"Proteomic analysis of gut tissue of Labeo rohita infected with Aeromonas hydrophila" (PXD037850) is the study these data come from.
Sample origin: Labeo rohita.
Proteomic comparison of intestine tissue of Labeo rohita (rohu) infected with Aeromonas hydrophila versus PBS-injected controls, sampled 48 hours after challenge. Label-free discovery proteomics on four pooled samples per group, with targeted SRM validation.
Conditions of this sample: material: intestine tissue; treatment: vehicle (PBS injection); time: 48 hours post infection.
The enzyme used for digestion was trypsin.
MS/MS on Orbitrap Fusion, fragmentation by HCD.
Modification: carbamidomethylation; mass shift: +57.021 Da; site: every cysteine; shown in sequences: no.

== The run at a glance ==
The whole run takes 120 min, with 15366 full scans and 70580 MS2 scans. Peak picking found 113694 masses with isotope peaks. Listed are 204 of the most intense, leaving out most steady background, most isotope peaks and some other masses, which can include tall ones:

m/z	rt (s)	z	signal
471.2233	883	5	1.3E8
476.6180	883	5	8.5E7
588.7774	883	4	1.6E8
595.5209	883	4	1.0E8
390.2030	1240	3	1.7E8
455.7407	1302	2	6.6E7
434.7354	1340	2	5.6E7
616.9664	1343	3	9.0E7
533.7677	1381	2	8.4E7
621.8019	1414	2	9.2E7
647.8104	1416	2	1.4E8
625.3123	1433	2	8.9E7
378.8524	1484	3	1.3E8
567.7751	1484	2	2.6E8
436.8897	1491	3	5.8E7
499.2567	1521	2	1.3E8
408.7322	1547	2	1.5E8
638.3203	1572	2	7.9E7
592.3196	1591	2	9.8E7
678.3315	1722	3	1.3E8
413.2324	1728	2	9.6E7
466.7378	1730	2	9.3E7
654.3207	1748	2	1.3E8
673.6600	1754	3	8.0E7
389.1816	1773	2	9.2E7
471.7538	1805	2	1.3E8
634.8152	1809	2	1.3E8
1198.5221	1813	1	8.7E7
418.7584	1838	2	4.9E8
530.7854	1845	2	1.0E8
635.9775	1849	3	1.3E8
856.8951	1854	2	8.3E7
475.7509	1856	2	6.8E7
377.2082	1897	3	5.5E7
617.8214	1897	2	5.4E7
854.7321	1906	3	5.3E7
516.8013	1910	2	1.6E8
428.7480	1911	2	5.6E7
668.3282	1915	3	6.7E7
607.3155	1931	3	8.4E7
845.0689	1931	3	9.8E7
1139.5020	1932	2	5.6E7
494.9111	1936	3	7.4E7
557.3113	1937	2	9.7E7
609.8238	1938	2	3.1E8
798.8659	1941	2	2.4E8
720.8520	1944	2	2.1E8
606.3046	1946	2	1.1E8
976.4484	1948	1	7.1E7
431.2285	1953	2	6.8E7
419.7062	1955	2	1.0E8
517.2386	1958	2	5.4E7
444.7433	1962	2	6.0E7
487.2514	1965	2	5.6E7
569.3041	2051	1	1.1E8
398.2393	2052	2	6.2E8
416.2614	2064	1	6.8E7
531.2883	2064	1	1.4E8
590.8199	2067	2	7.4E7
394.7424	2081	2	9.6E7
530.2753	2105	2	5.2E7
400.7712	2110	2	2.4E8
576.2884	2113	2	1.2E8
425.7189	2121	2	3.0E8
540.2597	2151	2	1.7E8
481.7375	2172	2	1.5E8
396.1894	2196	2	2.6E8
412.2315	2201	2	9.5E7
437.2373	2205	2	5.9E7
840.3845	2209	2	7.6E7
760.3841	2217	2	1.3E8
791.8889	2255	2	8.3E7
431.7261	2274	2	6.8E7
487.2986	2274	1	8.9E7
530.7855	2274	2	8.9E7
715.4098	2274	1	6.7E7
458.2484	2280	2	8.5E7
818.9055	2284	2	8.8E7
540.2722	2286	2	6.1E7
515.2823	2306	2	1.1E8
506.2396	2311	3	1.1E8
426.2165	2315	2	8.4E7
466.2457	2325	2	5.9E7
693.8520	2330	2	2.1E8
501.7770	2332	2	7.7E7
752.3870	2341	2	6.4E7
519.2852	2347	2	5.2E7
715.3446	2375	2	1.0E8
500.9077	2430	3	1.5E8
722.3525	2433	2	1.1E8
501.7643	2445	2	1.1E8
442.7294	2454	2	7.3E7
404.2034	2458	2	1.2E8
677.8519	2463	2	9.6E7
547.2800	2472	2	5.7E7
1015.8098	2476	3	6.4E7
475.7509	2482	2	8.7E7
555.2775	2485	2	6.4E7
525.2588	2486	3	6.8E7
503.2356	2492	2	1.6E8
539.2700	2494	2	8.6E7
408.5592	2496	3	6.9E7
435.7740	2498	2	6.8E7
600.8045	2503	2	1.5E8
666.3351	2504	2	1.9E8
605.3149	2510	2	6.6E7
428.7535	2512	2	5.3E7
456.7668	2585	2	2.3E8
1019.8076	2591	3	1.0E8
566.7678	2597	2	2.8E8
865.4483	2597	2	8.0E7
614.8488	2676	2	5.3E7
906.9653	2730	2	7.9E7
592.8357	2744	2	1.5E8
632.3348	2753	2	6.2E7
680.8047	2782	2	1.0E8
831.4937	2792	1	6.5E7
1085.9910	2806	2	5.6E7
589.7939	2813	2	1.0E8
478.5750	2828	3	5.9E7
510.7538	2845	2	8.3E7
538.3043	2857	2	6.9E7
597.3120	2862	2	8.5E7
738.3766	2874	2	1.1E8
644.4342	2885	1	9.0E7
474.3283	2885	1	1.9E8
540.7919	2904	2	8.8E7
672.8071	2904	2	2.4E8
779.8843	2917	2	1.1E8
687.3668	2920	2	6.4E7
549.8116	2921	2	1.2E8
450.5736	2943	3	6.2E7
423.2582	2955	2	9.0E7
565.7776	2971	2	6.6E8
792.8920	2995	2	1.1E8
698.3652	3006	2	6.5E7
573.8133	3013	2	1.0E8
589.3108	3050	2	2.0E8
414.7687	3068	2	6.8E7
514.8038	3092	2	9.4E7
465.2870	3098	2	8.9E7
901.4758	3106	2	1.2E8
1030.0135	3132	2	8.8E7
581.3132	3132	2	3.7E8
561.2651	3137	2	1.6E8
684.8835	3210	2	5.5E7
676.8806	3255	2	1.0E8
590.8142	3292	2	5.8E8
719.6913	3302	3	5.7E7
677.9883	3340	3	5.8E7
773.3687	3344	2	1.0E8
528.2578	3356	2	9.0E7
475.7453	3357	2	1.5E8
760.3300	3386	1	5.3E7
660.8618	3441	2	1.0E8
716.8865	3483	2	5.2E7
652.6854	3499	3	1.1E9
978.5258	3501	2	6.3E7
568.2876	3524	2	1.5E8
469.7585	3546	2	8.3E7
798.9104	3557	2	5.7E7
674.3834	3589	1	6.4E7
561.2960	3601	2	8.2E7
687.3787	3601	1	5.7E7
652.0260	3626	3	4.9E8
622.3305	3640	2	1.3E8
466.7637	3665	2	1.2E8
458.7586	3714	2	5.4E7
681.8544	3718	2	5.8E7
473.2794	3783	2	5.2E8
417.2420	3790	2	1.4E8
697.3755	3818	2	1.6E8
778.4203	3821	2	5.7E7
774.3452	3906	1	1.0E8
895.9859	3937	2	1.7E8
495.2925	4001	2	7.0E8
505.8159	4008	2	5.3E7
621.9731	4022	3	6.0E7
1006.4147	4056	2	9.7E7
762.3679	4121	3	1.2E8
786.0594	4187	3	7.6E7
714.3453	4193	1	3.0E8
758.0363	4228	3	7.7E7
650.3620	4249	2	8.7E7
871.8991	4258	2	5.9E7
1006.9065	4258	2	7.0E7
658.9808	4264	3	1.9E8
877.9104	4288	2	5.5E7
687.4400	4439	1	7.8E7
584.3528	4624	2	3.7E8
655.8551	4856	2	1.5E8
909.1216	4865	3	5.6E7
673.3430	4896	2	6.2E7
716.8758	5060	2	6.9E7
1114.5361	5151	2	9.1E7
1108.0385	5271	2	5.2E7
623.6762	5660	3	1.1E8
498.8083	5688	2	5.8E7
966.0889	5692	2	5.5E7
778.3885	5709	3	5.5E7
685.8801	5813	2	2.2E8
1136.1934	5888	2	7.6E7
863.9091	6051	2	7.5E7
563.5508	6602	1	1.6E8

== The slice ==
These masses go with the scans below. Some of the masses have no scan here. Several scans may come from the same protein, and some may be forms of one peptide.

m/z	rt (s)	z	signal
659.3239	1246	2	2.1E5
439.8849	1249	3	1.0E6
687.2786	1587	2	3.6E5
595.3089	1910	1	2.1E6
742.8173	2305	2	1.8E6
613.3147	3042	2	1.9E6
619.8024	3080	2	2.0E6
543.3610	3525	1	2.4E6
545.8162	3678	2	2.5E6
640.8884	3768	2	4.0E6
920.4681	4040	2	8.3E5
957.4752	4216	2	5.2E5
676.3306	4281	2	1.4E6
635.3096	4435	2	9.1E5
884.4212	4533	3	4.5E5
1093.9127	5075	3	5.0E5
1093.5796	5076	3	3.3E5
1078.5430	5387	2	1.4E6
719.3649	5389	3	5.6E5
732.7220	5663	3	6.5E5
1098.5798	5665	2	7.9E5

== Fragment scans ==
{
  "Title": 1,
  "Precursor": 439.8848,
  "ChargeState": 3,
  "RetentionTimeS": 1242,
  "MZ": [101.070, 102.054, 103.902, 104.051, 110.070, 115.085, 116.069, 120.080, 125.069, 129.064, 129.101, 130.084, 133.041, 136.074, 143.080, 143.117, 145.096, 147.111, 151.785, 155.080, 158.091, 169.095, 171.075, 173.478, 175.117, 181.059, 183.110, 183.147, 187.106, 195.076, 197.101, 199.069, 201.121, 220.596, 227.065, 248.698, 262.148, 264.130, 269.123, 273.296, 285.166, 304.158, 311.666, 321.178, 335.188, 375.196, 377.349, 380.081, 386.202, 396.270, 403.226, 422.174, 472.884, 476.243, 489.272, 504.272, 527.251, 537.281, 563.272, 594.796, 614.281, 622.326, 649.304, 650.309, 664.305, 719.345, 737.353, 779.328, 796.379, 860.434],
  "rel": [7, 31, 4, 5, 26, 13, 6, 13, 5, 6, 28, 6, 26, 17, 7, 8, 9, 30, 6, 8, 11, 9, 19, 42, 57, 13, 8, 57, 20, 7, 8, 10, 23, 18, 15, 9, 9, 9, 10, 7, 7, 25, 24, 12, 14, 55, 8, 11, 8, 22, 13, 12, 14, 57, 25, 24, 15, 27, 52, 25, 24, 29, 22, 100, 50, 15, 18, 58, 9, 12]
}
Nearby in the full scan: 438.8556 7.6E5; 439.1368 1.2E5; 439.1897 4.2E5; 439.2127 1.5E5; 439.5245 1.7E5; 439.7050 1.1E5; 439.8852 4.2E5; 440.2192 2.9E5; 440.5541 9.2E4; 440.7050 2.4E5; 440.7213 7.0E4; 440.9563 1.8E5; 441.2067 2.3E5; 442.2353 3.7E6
What each peak is:
m/z 175.117: y1 +R
m/z 304.158: y2 +E
m/z 375.196: y3 +A
m/z 476.243: y4 +T
m/z 563.272: y5 +S
m/z 650.309: y6 +S
m/z 860.434: y8 +PI
m/z 537.281: y10(2+) +GR
m/z 594.796: y11(2+) +D
m/z 158.091: y1-17
m/z 227.065: b2-18
m/z 220.596: b4-18(2+)
m/z 269.123: b5-18(2+)
m/z 737.353: b7-18
m/z 102.054: a1
Peptide call: EDGRPISSTAER
Confidence in the match: 99%
Could also be: -

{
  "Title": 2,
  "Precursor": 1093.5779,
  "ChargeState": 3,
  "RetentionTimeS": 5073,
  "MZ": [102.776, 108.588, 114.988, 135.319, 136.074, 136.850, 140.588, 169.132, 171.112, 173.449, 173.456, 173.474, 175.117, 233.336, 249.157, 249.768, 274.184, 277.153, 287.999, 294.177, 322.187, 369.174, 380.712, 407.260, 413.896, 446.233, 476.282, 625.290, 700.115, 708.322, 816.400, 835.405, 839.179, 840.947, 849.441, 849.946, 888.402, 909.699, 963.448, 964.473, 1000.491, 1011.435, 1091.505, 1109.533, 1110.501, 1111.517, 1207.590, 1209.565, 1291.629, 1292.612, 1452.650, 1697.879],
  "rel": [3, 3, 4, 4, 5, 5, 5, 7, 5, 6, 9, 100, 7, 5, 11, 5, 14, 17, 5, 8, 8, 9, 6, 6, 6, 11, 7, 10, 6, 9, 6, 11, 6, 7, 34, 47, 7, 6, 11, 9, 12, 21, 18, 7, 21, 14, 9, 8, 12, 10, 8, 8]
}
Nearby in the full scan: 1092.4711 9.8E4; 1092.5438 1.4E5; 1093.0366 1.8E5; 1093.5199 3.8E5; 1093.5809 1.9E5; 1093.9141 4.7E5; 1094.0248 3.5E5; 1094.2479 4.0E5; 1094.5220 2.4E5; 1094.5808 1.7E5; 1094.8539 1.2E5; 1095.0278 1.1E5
What each peak is:
m/z 175.117: y1 +R
m/z 322.187: y2 +F
m/z 835.405: y7
m/z 963.448: y8 +Q
m/z 1091.505: y9 +Q
m/z 1291.629: y11 +TV
m/z 1697.879: y15
m/z 849.441: y15(2+)
m/z 277.153: b2 +LY
m/z 1000.491: b10
m/z 840.947: y15-17(2+)
m/z 249.157: a2
m/z 294.177: int. PPV
m/z 369.174: int. PAAE
m/z 407.260: int. PPVL
m/z 136.074: immonium Y
m/z 849.946: y15(2+) 13C
Peptide call: LYVPAAEGAQPVATVNPPVLTVQQGQQAEFR
Confidence in the match: 90%
Could also be: -

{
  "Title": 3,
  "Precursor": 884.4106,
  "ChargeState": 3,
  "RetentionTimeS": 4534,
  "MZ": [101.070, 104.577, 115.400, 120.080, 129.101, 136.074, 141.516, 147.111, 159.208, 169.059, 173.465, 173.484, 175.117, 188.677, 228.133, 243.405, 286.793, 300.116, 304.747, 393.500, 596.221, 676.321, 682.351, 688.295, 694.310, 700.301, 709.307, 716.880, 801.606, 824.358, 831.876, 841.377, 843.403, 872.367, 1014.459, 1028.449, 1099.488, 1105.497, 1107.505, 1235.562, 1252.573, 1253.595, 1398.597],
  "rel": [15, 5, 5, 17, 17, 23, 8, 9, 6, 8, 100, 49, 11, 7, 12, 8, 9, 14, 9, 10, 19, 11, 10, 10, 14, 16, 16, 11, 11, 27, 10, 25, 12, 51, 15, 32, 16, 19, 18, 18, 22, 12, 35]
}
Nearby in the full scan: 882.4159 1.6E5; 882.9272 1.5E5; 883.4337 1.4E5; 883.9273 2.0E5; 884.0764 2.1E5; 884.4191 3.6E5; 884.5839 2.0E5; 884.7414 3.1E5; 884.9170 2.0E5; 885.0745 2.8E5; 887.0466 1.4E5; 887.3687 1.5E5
What each peak is:
m/z 175.117: y1 +R
m/z 596.221: y4 +CTC
m/z 709.307: y5 +I
m/z 872.367: y6 +Y
m/z 1028.449: y8 +GV
m/z 1099.488: y9 +A
m/z 1398.597: y12 +PSD
m/z 694.310: b6
m/z 841.377: b7 +F
m/z 1252.573: b11
m/z 169.059: b2-17
m/z 824.358: b7-17
m/z 1107.505: b10-17
m/z 1235.562: b11-17
m/z 831.876: b16-17(2+)
m/z 101.070: a1
m/z 228.133: int. VQ
m/z 300.116: int. PSD
m/z 120.080: immonium F
m/z 136.074: immonium Y
Peptide call: QGEELHFPSVQPSDAGVYICTCR via the M+1 peak
Confidence in the match: 90%
Could also be: -

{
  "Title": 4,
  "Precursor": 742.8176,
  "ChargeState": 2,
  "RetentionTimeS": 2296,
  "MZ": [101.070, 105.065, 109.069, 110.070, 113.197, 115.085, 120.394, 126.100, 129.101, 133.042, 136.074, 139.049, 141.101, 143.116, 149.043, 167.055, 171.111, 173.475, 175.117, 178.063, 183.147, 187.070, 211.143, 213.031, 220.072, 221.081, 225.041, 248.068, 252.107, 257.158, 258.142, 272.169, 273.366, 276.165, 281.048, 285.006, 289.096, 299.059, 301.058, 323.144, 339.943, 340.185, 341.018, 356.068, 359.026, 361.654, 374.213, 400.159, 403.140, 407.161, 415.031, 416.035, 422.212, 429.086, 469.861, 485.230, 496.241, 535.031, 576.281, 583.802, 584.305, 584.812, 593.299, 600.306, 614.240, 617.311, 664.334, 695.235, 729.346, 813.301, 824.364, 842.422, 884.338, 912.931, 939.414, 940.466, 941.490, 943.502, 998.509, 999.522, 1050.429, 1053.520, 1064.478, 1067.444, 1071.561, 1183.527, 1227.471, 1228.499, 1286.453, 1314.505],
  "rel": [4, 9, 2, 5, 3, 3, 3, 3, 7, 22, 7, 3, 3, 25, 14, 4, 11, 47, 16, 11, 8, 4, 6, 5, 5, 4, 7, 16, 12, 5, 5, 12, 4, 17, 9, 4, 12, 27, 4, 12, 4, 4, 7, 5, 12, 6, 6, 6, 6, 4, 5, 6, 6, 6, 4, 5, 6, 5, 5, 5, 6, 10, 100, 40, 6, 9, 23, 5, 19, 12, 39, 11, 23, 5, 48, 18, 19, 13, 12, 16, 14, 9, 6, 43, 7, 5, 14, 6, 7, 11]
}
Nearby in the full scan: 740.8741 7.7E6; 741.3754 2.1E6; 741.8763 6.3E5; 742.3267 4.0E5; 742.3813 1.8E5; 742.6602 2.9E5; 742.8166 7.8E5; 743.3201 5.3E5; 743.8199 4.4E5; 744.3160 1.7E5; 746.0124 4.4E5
What each peak is:
m/z 175.117: y1 +R
m/z 276.165: y2 +T
m/z 496.241: y4 +GY
m/z 593.299: y5 +P
m/z 664.334: y6 +A
m/z 824.364: y7 +C
m/z 1067.444: y9 +QD
m/z 1227.471: y10 +C
m/z 614.240: y10(2+)
m/z 1314.505: y11 +S
m/z 171.111: b2 +GL
m/z 258.142: b3 +S
m/z 1050.429: y9-17
m/z 400.159: b4-18
m/z 143.116: a2
m/z 101.070: immonium Q
m/z 133.042: immonium C(cam)
m/z 136.074: immonium Y
Peptide call: GLSCQDCAPGYTR
Confidence in the match: 99%
Could also be: -

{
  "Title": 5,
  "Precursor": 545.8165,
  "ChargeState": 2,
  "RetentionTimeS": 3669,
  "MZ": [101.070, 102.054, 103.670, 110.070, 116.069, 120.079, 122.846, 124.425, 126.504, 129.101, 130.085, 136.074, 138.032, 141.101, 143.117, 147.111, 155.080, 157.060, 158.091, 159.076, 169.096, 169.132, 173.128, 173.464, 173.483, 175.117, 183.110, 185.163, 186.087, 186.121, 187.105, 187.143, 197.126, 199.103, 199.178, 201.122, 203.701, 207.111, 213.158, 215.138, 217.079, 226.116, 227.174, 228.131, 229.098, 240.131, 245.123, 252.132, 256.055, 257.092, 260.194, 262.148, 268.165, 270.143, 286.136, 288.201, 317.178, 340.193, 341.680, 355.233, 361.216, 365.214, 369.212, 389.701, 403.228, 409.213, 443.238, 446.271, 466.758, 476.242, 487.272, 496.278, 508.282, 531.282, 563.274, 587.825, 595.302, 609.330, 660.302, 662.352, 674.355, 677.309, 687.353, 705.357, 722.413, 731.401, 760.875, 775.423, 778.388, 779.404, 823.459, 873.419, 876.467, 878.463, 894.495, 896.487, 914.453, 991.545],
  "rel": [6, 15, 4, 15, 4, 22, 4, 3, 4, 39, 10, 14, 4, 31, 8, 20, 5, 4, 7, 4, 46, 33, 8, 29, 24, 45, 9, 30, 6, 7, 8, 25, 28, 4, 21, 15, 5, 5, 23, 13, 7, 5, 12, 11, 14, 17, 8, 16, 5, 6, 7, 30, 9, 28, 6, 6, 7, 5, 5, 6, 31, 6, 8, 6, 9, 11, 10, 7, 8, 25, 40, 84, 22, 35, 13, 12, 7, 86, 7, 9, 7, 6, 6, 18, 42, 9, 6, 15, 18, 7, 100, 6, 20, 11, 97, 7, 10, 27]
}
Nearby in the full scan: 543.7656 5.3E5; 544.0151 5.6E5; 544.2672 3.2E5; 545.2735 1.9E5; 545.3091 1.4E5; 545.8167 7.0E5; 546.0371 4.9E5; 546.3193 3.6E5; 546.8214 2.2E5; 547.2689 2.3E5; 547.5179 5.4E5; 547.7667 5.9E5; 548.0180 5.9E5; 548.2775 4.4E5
What each peak is:
m/z 175.117: y1 +R
m/z 409.213: y3 +SF
m/z 508.282: y4 +V
m/z 609.330: y5 +T
m/z 722.413: y6 +I
m/z 823.459: y7 +T
m/z 894.495: y8 +A
m/z 991.545: y9 +P
m/z 496.278: y9(2+)
m/z 197.126: b2 +VP
m/z 268.165: b3 +A
m/z 369.212: b4 +T
m/z 158.091: y1-17
m/z 403.228: y7-18(2+)
m/z 487.272: y9-18(2+)
m/z 169.132: a2
m/z 141.101: int. PA-28
m/z 169.096: int. PA
m/z 173.128: int. TV-28
m/z 183.110: int. TV-18
m/z 187.105: int. VS
m/z 187.143: int. TI-28
m/z 201.122: int. TV
m/z 215.138: int. TI
m/z 252.132: int. PAT-18
m/z 270.143: int. PAT
m/z 120.079: immonium F
Peptide call: VPATITVSFR
Confidence in the match: 98%
Could also be: -

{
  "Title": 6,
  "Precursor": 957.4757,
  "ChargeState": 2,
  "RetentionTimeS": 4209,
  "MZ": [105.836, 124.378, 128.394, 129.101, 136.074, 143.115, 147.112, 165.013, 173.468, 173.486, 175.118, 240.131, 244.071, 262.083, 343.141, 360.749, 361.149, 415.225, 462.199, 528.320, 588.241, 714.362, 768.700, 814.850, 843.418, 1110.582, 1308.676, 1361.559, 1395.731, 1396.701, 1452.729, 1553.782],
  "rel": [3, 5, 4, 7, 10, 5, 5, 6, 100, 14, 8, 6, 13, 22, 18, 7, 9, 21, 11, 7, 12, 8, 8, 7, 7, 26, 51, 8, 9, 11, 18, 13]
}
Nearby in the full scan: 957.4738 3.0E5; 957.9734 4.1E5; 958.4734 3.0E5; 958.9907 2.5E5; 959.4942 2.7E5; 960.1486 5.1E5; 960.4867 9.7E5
What each peak is:
m/z 147.112: y1 +K
m/z 415.225: y5
m/z 843.418: y8 +EWI
m/z 1110.582: y11 +PAV
m/z 1308.676: y13 +PT
m/z 1395.731: y14 +S
m/z 1452.729: y15 +G
m/z 1553.782: y16 +T
m/z 262.083: b2 +CT
m/z 361.149: b3 +V
m/z 462.199: b4 +T
m/z 129.101: y1-18
m/z 244.071: b2-18
m/z 343.141: b3-18
m/z 588.241: b6-18
Peptide call: CTVTGSPTPAVEWIGGPGK
Confidence in the match: 99%
Could also be: -

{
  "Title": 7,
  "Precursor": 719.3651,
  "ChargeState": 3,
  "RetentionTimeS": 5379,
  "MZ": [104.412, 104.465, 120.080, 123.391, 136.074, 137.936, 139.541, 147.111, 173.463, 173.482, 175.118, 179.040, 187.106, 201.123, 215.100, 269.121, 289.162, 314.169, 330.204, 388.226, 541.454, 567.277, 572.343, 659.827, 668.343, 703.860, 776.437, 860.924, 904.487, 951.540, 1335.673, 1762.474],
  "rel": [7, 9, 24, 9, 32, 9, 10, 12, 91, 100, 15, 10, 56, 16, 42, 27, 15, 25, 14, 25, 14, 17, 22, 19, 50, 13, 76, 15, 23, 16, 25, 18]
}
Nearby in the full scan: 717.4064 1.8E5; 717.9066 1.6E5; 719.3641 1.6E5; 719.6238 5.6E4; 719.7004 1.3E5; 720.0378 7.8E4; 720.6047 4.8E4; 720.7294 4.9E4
What each peak is:
m/z 175.118: y1 +R
m/z 289.162: y2 +N
m/z 388.226: y3 +V
m/z 572.343: y5 +AL
m/z 776.437: y7 +GF
m/z 904.487: y8 +Q
m/z 1335.673: y12
m/z 668.343: y12(2+)
m/z 703.860: y13(2+) +A
m/z 215.100: b2 +DV
m/z 314.169: b3 +V
m/z 659.827: y12-17(2+)
m/z 187.106: a2
m/z 269.121: int. PGN
m/z 120.080: immonium F
m/z 136.074: immonium Y
Peptide call: DVVSTTFAPGNYQGFALVNR
Confidence in the match: 99%
Could also be: -

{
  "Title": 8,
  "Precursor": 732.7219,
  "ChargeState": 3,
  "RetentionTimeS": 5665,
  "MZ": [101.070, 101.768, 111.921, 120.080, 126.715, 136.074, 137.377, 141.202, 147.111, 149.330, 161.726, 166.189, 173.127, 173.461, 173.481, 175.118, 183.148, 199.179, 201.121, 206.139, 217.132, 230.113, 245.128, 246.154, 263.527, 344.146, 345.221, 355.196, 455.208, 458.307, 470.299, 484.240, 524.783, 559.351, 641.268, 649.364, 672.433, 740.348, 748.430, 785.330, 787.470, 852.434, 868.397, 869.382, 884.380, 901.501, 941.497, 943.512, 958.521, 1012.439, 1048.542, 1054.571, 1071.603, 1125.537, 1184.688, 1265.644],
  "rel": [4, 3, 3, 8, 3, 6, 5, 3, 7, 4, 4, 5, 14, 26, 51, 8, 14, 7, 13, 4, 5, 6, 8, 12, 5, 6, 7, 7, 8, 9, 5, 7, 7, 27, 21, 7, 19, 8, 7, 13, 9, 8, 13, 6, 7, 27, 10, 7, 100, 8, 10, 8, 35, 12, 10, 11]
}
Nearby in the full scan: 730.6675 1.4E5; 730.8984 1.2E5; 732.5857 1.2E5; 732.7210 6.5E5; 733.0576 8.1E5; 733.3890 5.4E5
What each peak is:
m/z 175.118: y1 +R
m/z 246.154: y2 +A
m/z 345.221: y3 +V
m/z 458.307: y4 +L
m/z 559.351: y5 +T
m/z 672.433: y6 +I
m/z 787.470: y7 +D
m/z 901.501: y8 +N
m/z 958.521: y9 +G
m/z 1071.603: y10 +I
m/z 1184.688: y11 +I
m/z 355.196: b4
m/z 484.240: b5 +E
m/z 785.330: b8 +DAD
m/z 884.380: b9 +V
m/z 1012.439: b10 +Q
m/z 1125.537: b11 +I
m/z 941.497: y9-17
m/z 1054.571: y10-17
m/z 455.208: int. PIED
m/z 641.268: int. PIEDAD
m/z 101.070: immonium Q
Peptide call: GSPIEDADVQIIGNDITLVAR
Confidence in the match: 99%
Could also be: -

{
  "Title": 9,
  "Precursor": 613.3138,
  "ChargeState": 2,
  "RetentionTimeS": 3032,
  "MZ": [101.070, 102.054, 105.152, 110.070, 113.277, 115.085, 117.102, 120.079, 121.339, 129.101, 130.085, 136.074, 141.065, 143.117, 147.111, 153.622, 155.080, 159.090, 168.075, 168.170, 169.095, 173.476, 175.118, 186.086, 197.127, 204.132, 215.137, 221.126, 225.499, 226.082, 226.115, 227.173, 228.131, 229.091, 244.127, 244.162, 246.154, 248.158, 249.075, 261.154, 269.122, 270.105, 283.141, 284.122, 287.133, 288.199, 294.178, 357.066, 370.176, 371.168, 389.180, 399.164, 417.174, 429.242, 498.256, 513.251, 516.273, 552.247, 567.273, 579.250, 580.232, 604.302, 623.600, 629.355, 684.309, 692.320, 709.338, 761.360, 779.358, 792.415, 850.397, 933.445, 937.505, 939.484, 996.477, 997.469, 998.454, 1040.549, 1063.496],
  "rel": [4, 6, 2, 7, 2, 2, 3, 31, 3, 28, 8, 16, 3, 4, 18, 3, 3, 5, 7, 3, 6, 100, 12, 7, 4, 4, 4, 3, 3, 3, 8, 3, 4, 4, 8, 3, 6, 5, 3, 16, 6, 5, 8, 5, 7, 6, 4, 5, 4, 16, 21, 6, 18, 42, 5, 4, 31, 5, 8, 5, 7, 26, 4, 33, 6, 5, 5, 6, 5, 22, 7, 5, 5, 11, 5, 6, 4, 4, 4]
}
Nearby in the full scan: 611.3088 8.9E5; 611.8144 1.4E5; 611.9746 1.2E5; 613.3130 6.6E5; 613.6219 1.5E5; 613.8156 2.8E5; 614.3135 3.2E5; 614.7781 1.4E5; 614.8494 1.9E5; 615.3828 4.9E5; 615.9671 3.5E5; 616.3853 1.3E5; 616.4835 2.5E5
What each peak is:
m/z 147.111: y1 +K
m/z 261.154: y2 +N
m/z 429.242: y4 +PA
m/z 516.273: y5 +S
m/z 629.355: y6 +L
m/z 792.415: y7 +Y
m/z 939.484: y8 +F
m/z 186.086: b2 +QG
m/z 287.133: b3 +T
m/z 129.101: y1-18
m/z 130.085: y1-17
m/z 244.127: y2-17
m/z 168.075: b2-18
m/z 269.122: b3-18
m/z 270.105: b3-17
m/z 417.174: b4-17
m/z 579.250: b5-18
m/z 580.232: b5-17
m/z 779.358: b7-18
m/z 101.070: a1
m/z 604.302: parent-18(2+)
m/z 169.095: int. PA
m/z 120.079: immonium F
m/z 136.074: immonium Y
Peptide call: QGTFYLSPANK
Confidence in the match: 99%
Could also be: -

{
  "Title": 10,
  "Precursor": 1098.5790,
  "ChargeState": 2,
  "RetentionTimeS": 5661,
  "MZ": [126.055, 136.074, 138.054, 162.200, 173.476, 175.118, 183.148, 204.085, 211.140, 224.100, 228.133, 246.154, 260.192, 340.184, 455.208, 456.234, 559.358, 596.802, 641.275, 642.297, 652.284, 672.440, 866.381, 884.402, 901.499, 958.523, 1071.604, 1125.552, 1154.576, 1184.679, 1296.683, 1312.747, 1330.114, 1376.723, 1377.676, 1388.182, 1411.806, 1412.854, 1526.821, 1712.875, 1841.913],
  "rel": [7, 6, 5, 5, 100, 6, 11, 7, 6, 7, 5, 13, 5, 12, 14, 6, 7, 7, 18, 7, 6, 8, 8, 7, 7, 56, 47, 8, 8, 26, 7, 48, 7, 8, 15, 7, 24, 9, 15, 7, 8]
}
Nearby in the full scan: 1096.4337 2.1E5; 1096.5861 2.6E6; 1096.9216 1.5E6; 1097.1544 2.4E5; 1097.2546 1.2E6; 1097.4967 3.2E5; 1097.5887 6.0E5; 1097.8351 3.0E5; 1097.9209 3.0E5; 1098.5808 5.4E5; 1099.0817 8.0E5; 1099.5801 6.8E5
Same neutral mass as scan 8, at another charge and at about the same time. Recurring here: scan 8's y1, y2, y5, y6, y8, y9, y10 and y11.
What each peak is:
m/z 175.118: y1 +R
m/z 246.154: y2 +A
m/z 559.358: y5 +TLV
m/z 672.440: y6 +I
m/z 901.499: y8 +ND
m/z 958.523: y9 +G
m/z 1071.604: y10 +I
m/z 1184.679: y11 +I
m/z 1312.747: y12 +Q
m/z 1411.806: y13 +V
m/z 1526.821: y14 +D
m/z 1712.875: y16 +DA
m/z 1841.913: y17 +E
m/z 884.402: b9
m/z 1125.552: b11 +QI
m/z 224.100: b3-18
m/z 652.284: b7-18
m/z 866.381: b9-18
m/z 228.133: int. VQ
m/z 340.184: int. PIE
m/z 455.208: int. PIED
m/z 641.275: int. PIEDAD
Peptide call: GSPIEDADVQIIGNDITLVAR
Confidence in the match: 99%
Could also be: -

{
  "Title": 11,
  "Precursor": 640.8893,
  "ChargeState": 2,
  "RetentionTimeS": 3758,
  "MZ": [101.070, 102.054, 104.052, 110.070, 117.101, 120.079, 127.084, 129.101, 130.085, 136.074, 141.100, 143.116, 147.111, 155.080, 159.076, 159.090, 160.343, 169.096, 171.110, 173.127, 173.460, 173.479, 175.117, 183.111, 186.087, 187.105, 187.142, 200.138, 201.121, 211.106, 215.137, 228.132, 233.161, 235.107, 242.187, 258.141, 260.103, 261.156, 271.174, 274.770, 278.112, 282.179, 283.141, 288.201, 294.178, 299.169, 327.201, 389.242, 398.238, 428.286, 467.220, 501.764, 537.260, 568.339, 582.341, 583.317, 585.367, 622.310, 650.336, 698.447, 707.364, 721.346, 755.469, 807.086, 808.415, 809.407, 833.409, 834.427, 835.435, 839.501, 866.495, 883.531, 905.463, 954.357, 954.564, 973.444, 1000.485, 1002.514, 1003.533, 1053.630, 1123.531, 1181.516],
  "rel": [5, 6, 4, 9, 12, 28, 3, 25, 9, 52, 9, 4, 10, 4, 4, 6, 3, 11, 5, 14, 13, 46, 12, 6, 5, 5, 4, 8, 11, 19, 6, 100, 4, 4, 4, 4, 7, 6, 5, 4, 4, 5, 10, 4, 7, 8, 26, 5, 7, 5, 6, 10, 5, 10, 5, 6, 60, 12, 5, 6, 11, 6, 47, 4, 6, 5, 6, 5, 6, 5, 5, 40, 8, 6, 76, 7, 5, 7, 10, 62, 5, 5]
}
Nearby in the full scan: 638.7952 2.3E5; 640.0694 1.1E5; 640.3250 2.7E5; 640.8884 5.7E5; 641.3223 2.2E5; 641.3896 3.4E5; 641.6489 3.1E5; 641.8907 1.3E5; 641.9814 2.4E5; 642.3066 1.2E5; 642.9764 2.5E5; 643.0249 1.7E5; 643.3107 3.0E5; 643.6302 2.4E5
What each peak is:
m/z 175.117: y1 +R
m/z 288.201: y2 +L
m/z 389.242: y3 +T
m/z 585.367: y5 +PV
m/z 698.447: y6 +I
m/z 755.469: y7 +G
m/z 883.531: y8 +Q
m/z 954.564: y9 +A
m/z 1053.630: y10 +V
m/z 228.132: b2 +VQ
m/z 327.201: b3 +V
m/z 398.238: b4 +A
m/z 583.317: b6 +QG
m/z 271.174: y2-17
m/z 568.339: y5-17
m/z 866.495: y8-17
m/z 582.341: y11-18(2+)
m/z 211.106: b2-17
m/z 200.138: a2
m/z 143.116: int. VA-28
m/z 171.110: int. VA
m/z 173.127: int. VT-28
m/z 183.111: int. VT-18
m/z 186.087: int. QG
m/z 187.142: int. TL-28
m/z 201.121: int. VT
m/z 215.137: int. TL
m/z 299.169: int. QVA
m/z 101.070: immonium Q
Peptide call: VQVAQGIPVTLR
Confidence in the match: 99%
Could also be: -
Probably co-isolated: GGYPALTEVMNK/2 at m/z 640.32, with y1 147.111, b3 278.112, y6 721.346, y7 834.427, y8 905.463, y9 1002.514

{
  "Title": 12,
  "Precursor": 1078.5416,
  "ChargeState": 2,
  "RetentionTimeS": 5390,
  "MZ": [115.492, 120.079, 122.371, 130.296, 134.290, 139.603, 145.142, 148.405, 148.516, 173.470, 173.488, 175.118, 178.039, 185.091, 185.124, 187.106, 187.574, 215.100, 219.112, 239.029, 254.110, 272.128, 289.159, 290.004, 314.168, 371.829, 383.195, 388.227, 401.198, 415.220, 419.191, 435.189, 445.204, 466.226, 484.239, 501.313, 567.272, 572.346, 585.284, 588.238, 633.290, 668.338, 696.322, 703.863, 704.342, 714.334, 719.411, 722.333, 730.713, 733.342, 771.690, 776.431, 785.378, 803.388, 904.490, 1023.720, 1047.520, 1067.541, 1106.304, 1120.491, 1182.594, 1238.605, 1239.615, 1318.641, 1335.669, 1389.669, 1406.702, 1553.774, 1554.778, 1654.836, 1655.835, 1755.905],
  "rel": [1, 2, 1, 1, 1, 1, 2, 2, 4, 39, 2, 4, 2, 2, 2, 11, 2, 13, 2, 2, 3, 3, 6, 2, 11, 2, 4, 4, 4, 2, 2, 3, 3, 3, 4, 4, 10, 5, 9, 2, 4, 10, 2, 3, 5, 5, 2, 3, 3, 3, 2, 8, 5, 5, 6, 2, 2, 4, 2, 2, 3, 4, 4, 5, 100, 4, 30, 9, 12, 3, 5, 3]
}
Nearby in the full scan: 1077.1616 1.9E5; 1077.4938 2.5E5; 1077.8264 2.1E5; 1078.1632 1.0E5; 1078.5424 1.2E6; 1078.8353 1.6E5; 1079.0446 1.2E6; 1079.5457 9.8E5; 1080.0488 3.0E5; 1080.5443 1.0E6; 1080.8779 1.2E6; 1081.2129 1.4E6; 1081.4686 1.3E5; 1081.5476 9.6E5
The same neutral mass as scan 7, at another charge and at about the same time. The peaks in common include that scan's y2, y3, y5, y7, y8, y12, y12(2+) and y13(2+).
What each peak is:
m/z 175.118: y1 +R
m/z 289.159: y2 +N
m/z 388.227: y3 +V
m/z 501.313: y4 +L
m/z 572.346: y5 +A
m/z 719.411: y6 +F
m/z 776.431: y7 +G
m/z 904.490: y8 +Q
m/z 1067.541: y9 +Y
m/z 1238.605: y11 +GN
m/z 1335.669: y12 +P
m/z 668.338: y12(2+)
m/z 1406.702: y13 +A
m/z 703.863: y13(2+)
m/z 1553.774: y14 +F
m/z 1654.836: y15 +T
m/z 215.100: b2 +DV
m/z 314.168: b3 +V
m/z 401.198: b4 +S
m/z 272.128: y2-17
m/z 1318.641: y12-17
m/z 1389.669: y13-17
m/z 484.239: b5-18
m/z 585.284: b6-18
m/z 803.388: b8-18
m/z 187.106: a2
m/z 219.112: int. FA
m/z 120.079: immonium F
m/z 1239.615: y11 13C
m/z 1554.778: y14 13C
m/z 1655.835: y15 13C
Peptide call: DVVSTTFAPGNYQGFALVNR
Confidence in the match: 99%
Could also be: -

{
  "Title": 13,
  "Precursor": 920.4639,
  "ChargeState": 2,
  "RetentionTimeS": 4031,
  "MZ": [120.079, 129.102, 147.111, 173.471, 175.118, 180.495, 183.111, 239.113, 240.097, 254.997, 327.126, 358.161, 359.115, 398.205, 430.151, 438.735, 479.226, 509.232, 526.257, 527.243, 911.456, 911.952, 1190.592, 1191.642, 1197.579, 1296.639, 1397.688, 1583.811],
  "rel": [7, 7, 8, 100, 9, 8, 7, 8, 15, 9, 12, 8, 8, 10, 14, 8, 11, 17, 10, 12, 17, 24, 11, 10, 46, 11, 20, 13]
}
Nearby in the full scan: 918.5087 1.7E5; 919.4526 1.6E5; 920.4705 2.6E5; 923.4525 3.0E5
What each peak is:
m/z 147.111: y1 +K
m/z 479.226: y4 +CTA
m/z 1197.579: y11
m/z 1296.639: y12 +V
m/z 1397.688: y13 +T
m/z 1583.811: y15 +SV
m/z 129.102: y1-18
m/z 239.113: b2-18
m/z 240.097: b2-17
m/z 327.126: b3-17
m/z 526.257: b5-18
m/z 527.243: b5-17
m/z 911.456: parent-18(2+)
m/z 911.952: parent-17(2+)
m/z 120.079: immonium F
Peptide call: QQSVTVGSTVNFICTAK
Confidence in the match: 90%
Could also be: -

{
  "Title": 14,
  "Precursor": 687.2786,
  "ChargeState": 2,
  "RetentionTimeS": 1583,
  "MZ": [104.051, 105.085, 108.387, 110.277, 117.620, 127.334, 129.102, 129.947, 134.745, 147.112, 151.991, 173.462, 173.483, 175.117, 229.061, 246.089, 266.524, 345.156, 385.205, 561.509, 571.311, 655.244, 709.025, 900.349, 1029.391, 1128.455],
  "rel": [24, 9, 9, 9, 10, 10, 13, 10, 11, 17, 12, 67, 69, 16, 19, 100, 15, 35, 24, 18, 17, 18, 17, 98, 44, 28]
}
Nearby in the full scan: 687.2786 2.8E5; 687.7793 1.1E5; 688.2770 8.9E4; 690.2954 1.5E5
What each peak is:
m/z 147.112: y1 +K
m/z 655.244: y5
m/z 900.349: y8 +GST
m/z 1029.391: y9 +E
m/z 1128.455: y10 +V
m/z 246.089: b2 +MN
m/z 345.156: b3 +V
m/z 129.102: y1-18
m/z 229.061: b2-17
m/z 104.051: immonium M
Peptide call: MNVEGSTCSTCK
Confidence in the match: 90%
Could also be: -

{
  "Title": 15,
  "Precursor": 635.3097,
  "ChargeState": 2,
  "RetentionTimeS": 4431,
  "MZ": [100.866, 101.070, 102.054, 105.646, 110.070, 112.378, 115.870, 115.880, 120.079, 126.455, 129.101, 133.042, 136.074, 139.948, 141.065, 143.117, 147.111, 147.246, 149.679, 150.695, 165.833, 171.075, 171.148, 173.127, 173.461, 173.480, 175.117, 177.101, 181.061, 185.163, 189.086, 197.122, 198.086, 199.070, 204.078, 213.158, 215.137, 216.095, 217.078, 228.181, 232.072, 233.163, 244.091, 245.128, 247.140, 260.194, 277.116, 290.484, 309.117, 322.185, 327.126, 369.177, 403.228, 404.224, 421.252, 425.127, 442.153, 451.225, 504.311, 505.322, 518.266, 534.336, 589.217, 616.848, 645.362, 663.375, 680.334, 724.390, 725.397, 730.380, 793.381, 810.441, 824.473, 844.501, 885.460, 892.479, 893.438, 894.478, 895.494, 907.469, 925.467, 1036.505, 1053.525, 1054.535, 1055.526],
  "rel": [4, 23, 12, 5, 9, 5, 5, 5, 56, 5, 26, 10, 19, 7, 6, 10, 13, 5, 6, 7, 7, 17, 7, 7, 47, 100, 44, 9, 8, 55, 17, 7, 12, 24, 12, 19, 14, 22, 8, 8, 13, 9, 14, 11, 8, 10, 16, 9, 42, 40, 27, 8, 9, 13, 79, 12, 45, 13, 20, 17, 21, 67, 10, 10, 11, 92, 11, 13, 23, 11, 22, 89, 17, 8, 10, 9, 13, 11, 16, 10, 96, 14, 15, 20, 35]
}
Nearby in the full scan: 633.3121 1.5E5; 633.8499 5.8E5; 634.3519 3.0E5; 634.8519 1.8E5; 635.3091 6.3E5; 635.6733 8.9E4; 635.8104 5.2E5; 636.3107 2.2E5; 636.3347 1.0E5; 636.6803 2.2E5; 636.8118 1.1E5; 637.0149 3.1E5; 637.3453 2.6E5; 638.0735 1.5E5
What each peak is:
m/z 175.117: y1 +R
m/z 322.185: y2 +F
m/z 421.252: y3 +V
m/z 534.336: y4 +I
m/z 663.375: y5 +E
m/z 810.441: y6 +F
m/z 925.467: y7 +D
m/z 1053.525: y8 +Q
m/z 217.078: b2 +ES
m/z 404.224: y3-17
m/z 645.362: y5-18
m/z 1036.505: y8-17
m/z 518.266: y8-18(2+)
m/z 199.070: b2-18
m/z 327.126: b3-18
m/z 442.153: b4-18
m/z 589.217: b5-18
m/z 102.054: a1
m/z 189.086: a2
m/z 185.163: int. IV-28
m/z 198.086: int. SQ-18
m/z 213.158: int. IV
m/z 216.095: int. SQ
m/z 244.091: int. QD
m/z 247.140: int. VF
m/z 277.116: int. FE
m/z 101.070: immonium Q
m/z 120.079: immonium F
m/z 1054.535: y8 13C
Peptide call: ESQDFEIVFR
Confidence in the match: 99%
Could also be: -

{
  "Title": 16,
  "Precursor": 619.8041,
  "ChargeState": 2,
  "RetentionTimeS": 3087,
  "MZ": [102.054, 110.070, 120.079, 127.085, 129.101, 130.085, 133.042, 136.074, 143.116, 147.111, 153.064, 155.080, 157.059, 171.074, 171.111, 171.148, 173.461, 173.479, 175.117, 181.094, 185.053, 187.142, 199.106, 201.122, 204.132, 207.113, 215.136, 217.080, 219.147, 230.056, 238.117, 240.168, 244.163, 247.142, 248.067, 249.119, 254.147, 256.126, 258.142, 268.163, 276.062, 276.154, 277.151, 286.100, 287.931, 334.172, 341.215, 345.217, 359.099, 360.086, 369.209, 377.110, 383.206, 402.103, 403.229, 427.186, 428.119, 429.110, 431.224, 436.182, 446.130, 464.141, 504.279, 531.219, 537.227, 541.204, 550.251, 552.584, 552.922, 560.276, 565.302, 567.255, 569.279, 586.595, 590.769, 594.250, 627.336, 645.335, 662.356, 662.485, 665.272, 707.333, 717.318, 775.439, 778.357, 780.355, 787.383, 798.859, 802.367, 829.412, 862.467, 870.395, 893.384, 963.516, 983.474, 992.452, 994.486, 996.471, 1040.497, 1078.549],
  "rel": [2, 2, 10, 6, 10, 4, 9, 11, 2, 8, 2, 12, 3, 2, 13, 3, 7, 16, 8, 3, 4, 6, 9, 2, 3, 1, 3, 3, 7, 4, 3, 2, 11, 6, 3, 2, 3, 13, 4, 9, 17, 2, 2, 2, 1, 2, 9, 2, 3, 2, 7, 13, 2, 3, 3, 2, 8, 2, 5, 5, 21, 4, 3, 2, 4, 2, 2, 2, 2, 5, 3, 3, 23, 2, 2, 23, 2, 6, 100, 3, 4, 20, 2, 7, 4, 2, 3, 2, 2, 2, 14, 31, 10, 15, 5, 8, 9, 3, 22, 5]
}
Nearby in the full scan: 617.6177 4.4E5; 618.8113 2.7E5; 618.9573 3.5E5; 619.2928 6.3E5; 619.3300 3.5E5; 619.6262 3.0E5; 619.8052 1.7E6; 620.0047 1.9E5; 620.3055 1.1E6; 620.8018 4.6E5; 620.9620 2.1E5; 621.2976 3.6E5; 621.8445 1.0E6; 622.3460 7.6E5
What each peak is:
m/z 147.111: y1 +K
m/z 276.154: y2 +E
m/z 436.182: y3 +C
m/z 537.227: y4 +T
m/z 594.250: y5 +G
m/z 707.333: y6 +L
m/z 870.395: y7 +Y
m/z 983.474: y8 +L
m/z 1040.497: y9 +G
m/z 569.279: y10(2+) +P
m/z 199.106: b2 +TP
m/z 256.126: b3 +G
m/z 369.209: b4 +L
m/z 129.101: y1-18
m/z 130.085: y1-17
m/z 258.142: y2-18
m/z 427.186: y7-17(2+)
m/z 560.276: y10-18(2+)
m/z 181.094: b2-18
m/z 238.117: b3-18
m/z 627.336: b6-18
m/z 171.111: a2
m/z 341.215: a4
m/z 268.163: int. PGL
m/z 334.172: int. GLY
m/z 431.224: int. PGLY
m/z 102.054: immonium E
m/z 133.042: immonium C(cam)
m/z 136.074: immonium Y
Peptide call: TPGLYLGTCEK
Confidence in the match: 90%
Could also be: -

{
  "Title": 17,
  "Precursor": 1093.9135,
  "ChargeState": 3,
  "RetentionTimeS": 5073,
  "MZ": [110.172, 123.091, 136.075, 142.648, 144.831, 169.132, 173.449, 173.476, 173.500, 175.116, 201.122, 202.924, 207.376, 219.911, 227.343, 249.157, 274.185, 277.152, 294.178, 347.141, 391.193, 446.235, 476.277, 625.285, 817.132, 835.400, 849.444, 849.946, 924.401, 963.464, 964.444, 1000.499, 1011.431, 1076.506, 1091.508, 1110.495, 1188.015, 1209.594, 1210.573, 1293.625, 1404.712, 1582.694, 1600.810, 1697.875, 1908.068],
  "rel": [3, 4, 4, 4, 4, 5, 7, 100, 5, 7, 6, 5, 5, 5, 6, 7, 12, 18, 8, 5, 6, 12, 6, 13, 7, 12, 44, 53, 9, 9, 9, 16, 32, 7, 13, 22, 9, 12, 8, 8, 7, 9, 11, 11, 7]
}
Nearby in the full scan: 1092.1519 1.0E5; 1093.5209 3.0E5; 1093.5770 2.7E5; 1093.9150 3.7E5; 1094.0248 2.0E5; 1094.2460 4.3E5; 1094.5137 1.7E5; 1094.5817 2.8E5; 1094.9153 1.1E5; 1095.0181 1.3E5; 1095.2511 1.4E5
What each peak is:
m/z 175.116: y1 +R
m/z 835.400: y7
m/z 963.464: y8 +Q
m/z 1091.508: y9 +Q
m/z 1404.712: y12 +LTV
m/z 1600.810: y14 +PV
m/z 1697.875: y15 +P
m/z 849.444: y15(2+)
m/z 277.152: b2 +LY
m/z 1000.499: b10
m/z 249.157: a2
m/z 294.178: int. PPV
m/z 136.075: immonium Y
m/z 849.946: y15(2+) 13C
Peptide call: LYVPAAEGAQPVATVNPPVLTVQQGQQAEFR via the M+1 peak
Confidence in the match: 90%
Could also be: -

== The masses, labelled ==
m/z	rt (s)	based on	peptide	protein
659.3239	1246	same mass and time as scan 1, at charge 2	EDGRPISSTAER	Basement membrane-specific heparan sulfate proteoglycan core-like protein (A0A498LVR7)
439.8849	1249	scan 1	EDGRPISSTAER	Basement membrane-specific heparan sulfate proteoglycan core-like protein (A0A498LVR7)
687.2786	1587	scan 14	MNVEGSTCSTCK	Basement membrane-specific heparan sulfate proteoglycan core-like protein (A0A498LVR7)
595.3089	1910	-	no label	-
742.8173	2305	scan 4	GLSCQDCAPGYTR	Basement membrane-specific heparan sulfate proteoglycan core-like protein (A0A498LVR7)
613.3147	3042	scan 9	QGTFYLSPANK	Basement membrane-specific heparan sulfate proteoglycan core-like protein (A0A498LVR7)
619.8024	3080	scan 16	TPGLYLGTCEK	Basement membrane-specific heparan sulfate proteoglycan core-like protein (A0A498LVR7)
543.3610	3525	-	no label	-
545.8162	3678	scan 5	VPATITVSFR	Basement membrane-specific heparan sulfate proteoglycan core-like protein (A0A498LVR7)
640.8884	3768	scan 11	VQVAQGIPVTLR	Basement membrane-specific heparan sulfate proteoglycan core-like protein (A0A498LVR7)
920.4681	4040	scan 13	QQSVTVGSTVNFICTAK	Basement membrane-specific heparan sulfate proteoglycan core-like protein (A0A498LVR7)
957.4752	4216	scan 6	CTVTGSPTPAVEWIGGPGK	Basement membrane-specific heparan sulfate proteoglycan core-like protein (A0A498LVR7)
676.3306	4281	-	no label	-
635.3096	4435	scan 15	ESQDFEIVFR	Basement membrane-specific heparan sulfate proteoglycan core-like protein (A0A498LVR7)
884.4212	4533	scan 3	QGEELHFPSVQPSDAGVYICTCR via the M+1 peak	Basement membrane-specific heparan sulfate proteoglycan core-like protein (A0A498LVR7)
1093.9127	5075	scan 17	LYVPAAEGAQPVATVNPPVLTVQQGQQAEFR via the M+1 peak	Basement membrane-specific heparan sulfate proteoglycan core-like protein (A0A498LVR7)
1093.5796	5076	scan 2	LYVPAAEGAQPVATVNPPVLTVQQGQQAEFR	Basement membrane-specific heparan sulfate proteoglycan core-like protein (A0A498LVR7)
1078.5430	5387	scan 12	DVVSTTFAPGNYQGFALVNR	Basement membrane-specific heparan sulfate proteoglycan core-like protein (A0A498LVR7)
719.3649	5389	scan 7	DVVSTTFAPGNYQGFALVNR	Basement membrane-specific heparan sulfate proteoglycan core-like protein (A0A498LVR7)
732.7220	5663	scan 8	GSPIEDADVQIIGNDITLVAR	Basement membrane-specific heparan sulfate proteoglycan core-like protein (A0A498LVR7)
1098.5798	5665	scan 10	GSPIEDADVQIIGNDITLVAR	Basement membrane-specific heparan sulfate proteoglycan core-like protein (A0A498LVR7)

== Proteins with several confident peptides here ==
- Scans 1, 2, 3, 4, 5, 6, 7, 8, 9, 10, 11, 12, 13, 14, 15, 16 and 17: 14 peptides of Basement membrane-specific heparan sulfate proteoglycan core-like protein (ROHU_029862, A0A498LVR7). These scans cover residues 624-633, 720-730, 1183-1205, 1228-1247, 1341-1361, 1372-1381, 1455-1467, 1600-1611, 1627-1638, 1641-1663, 1694-1710 and 1767-1816 of its 4480 residues.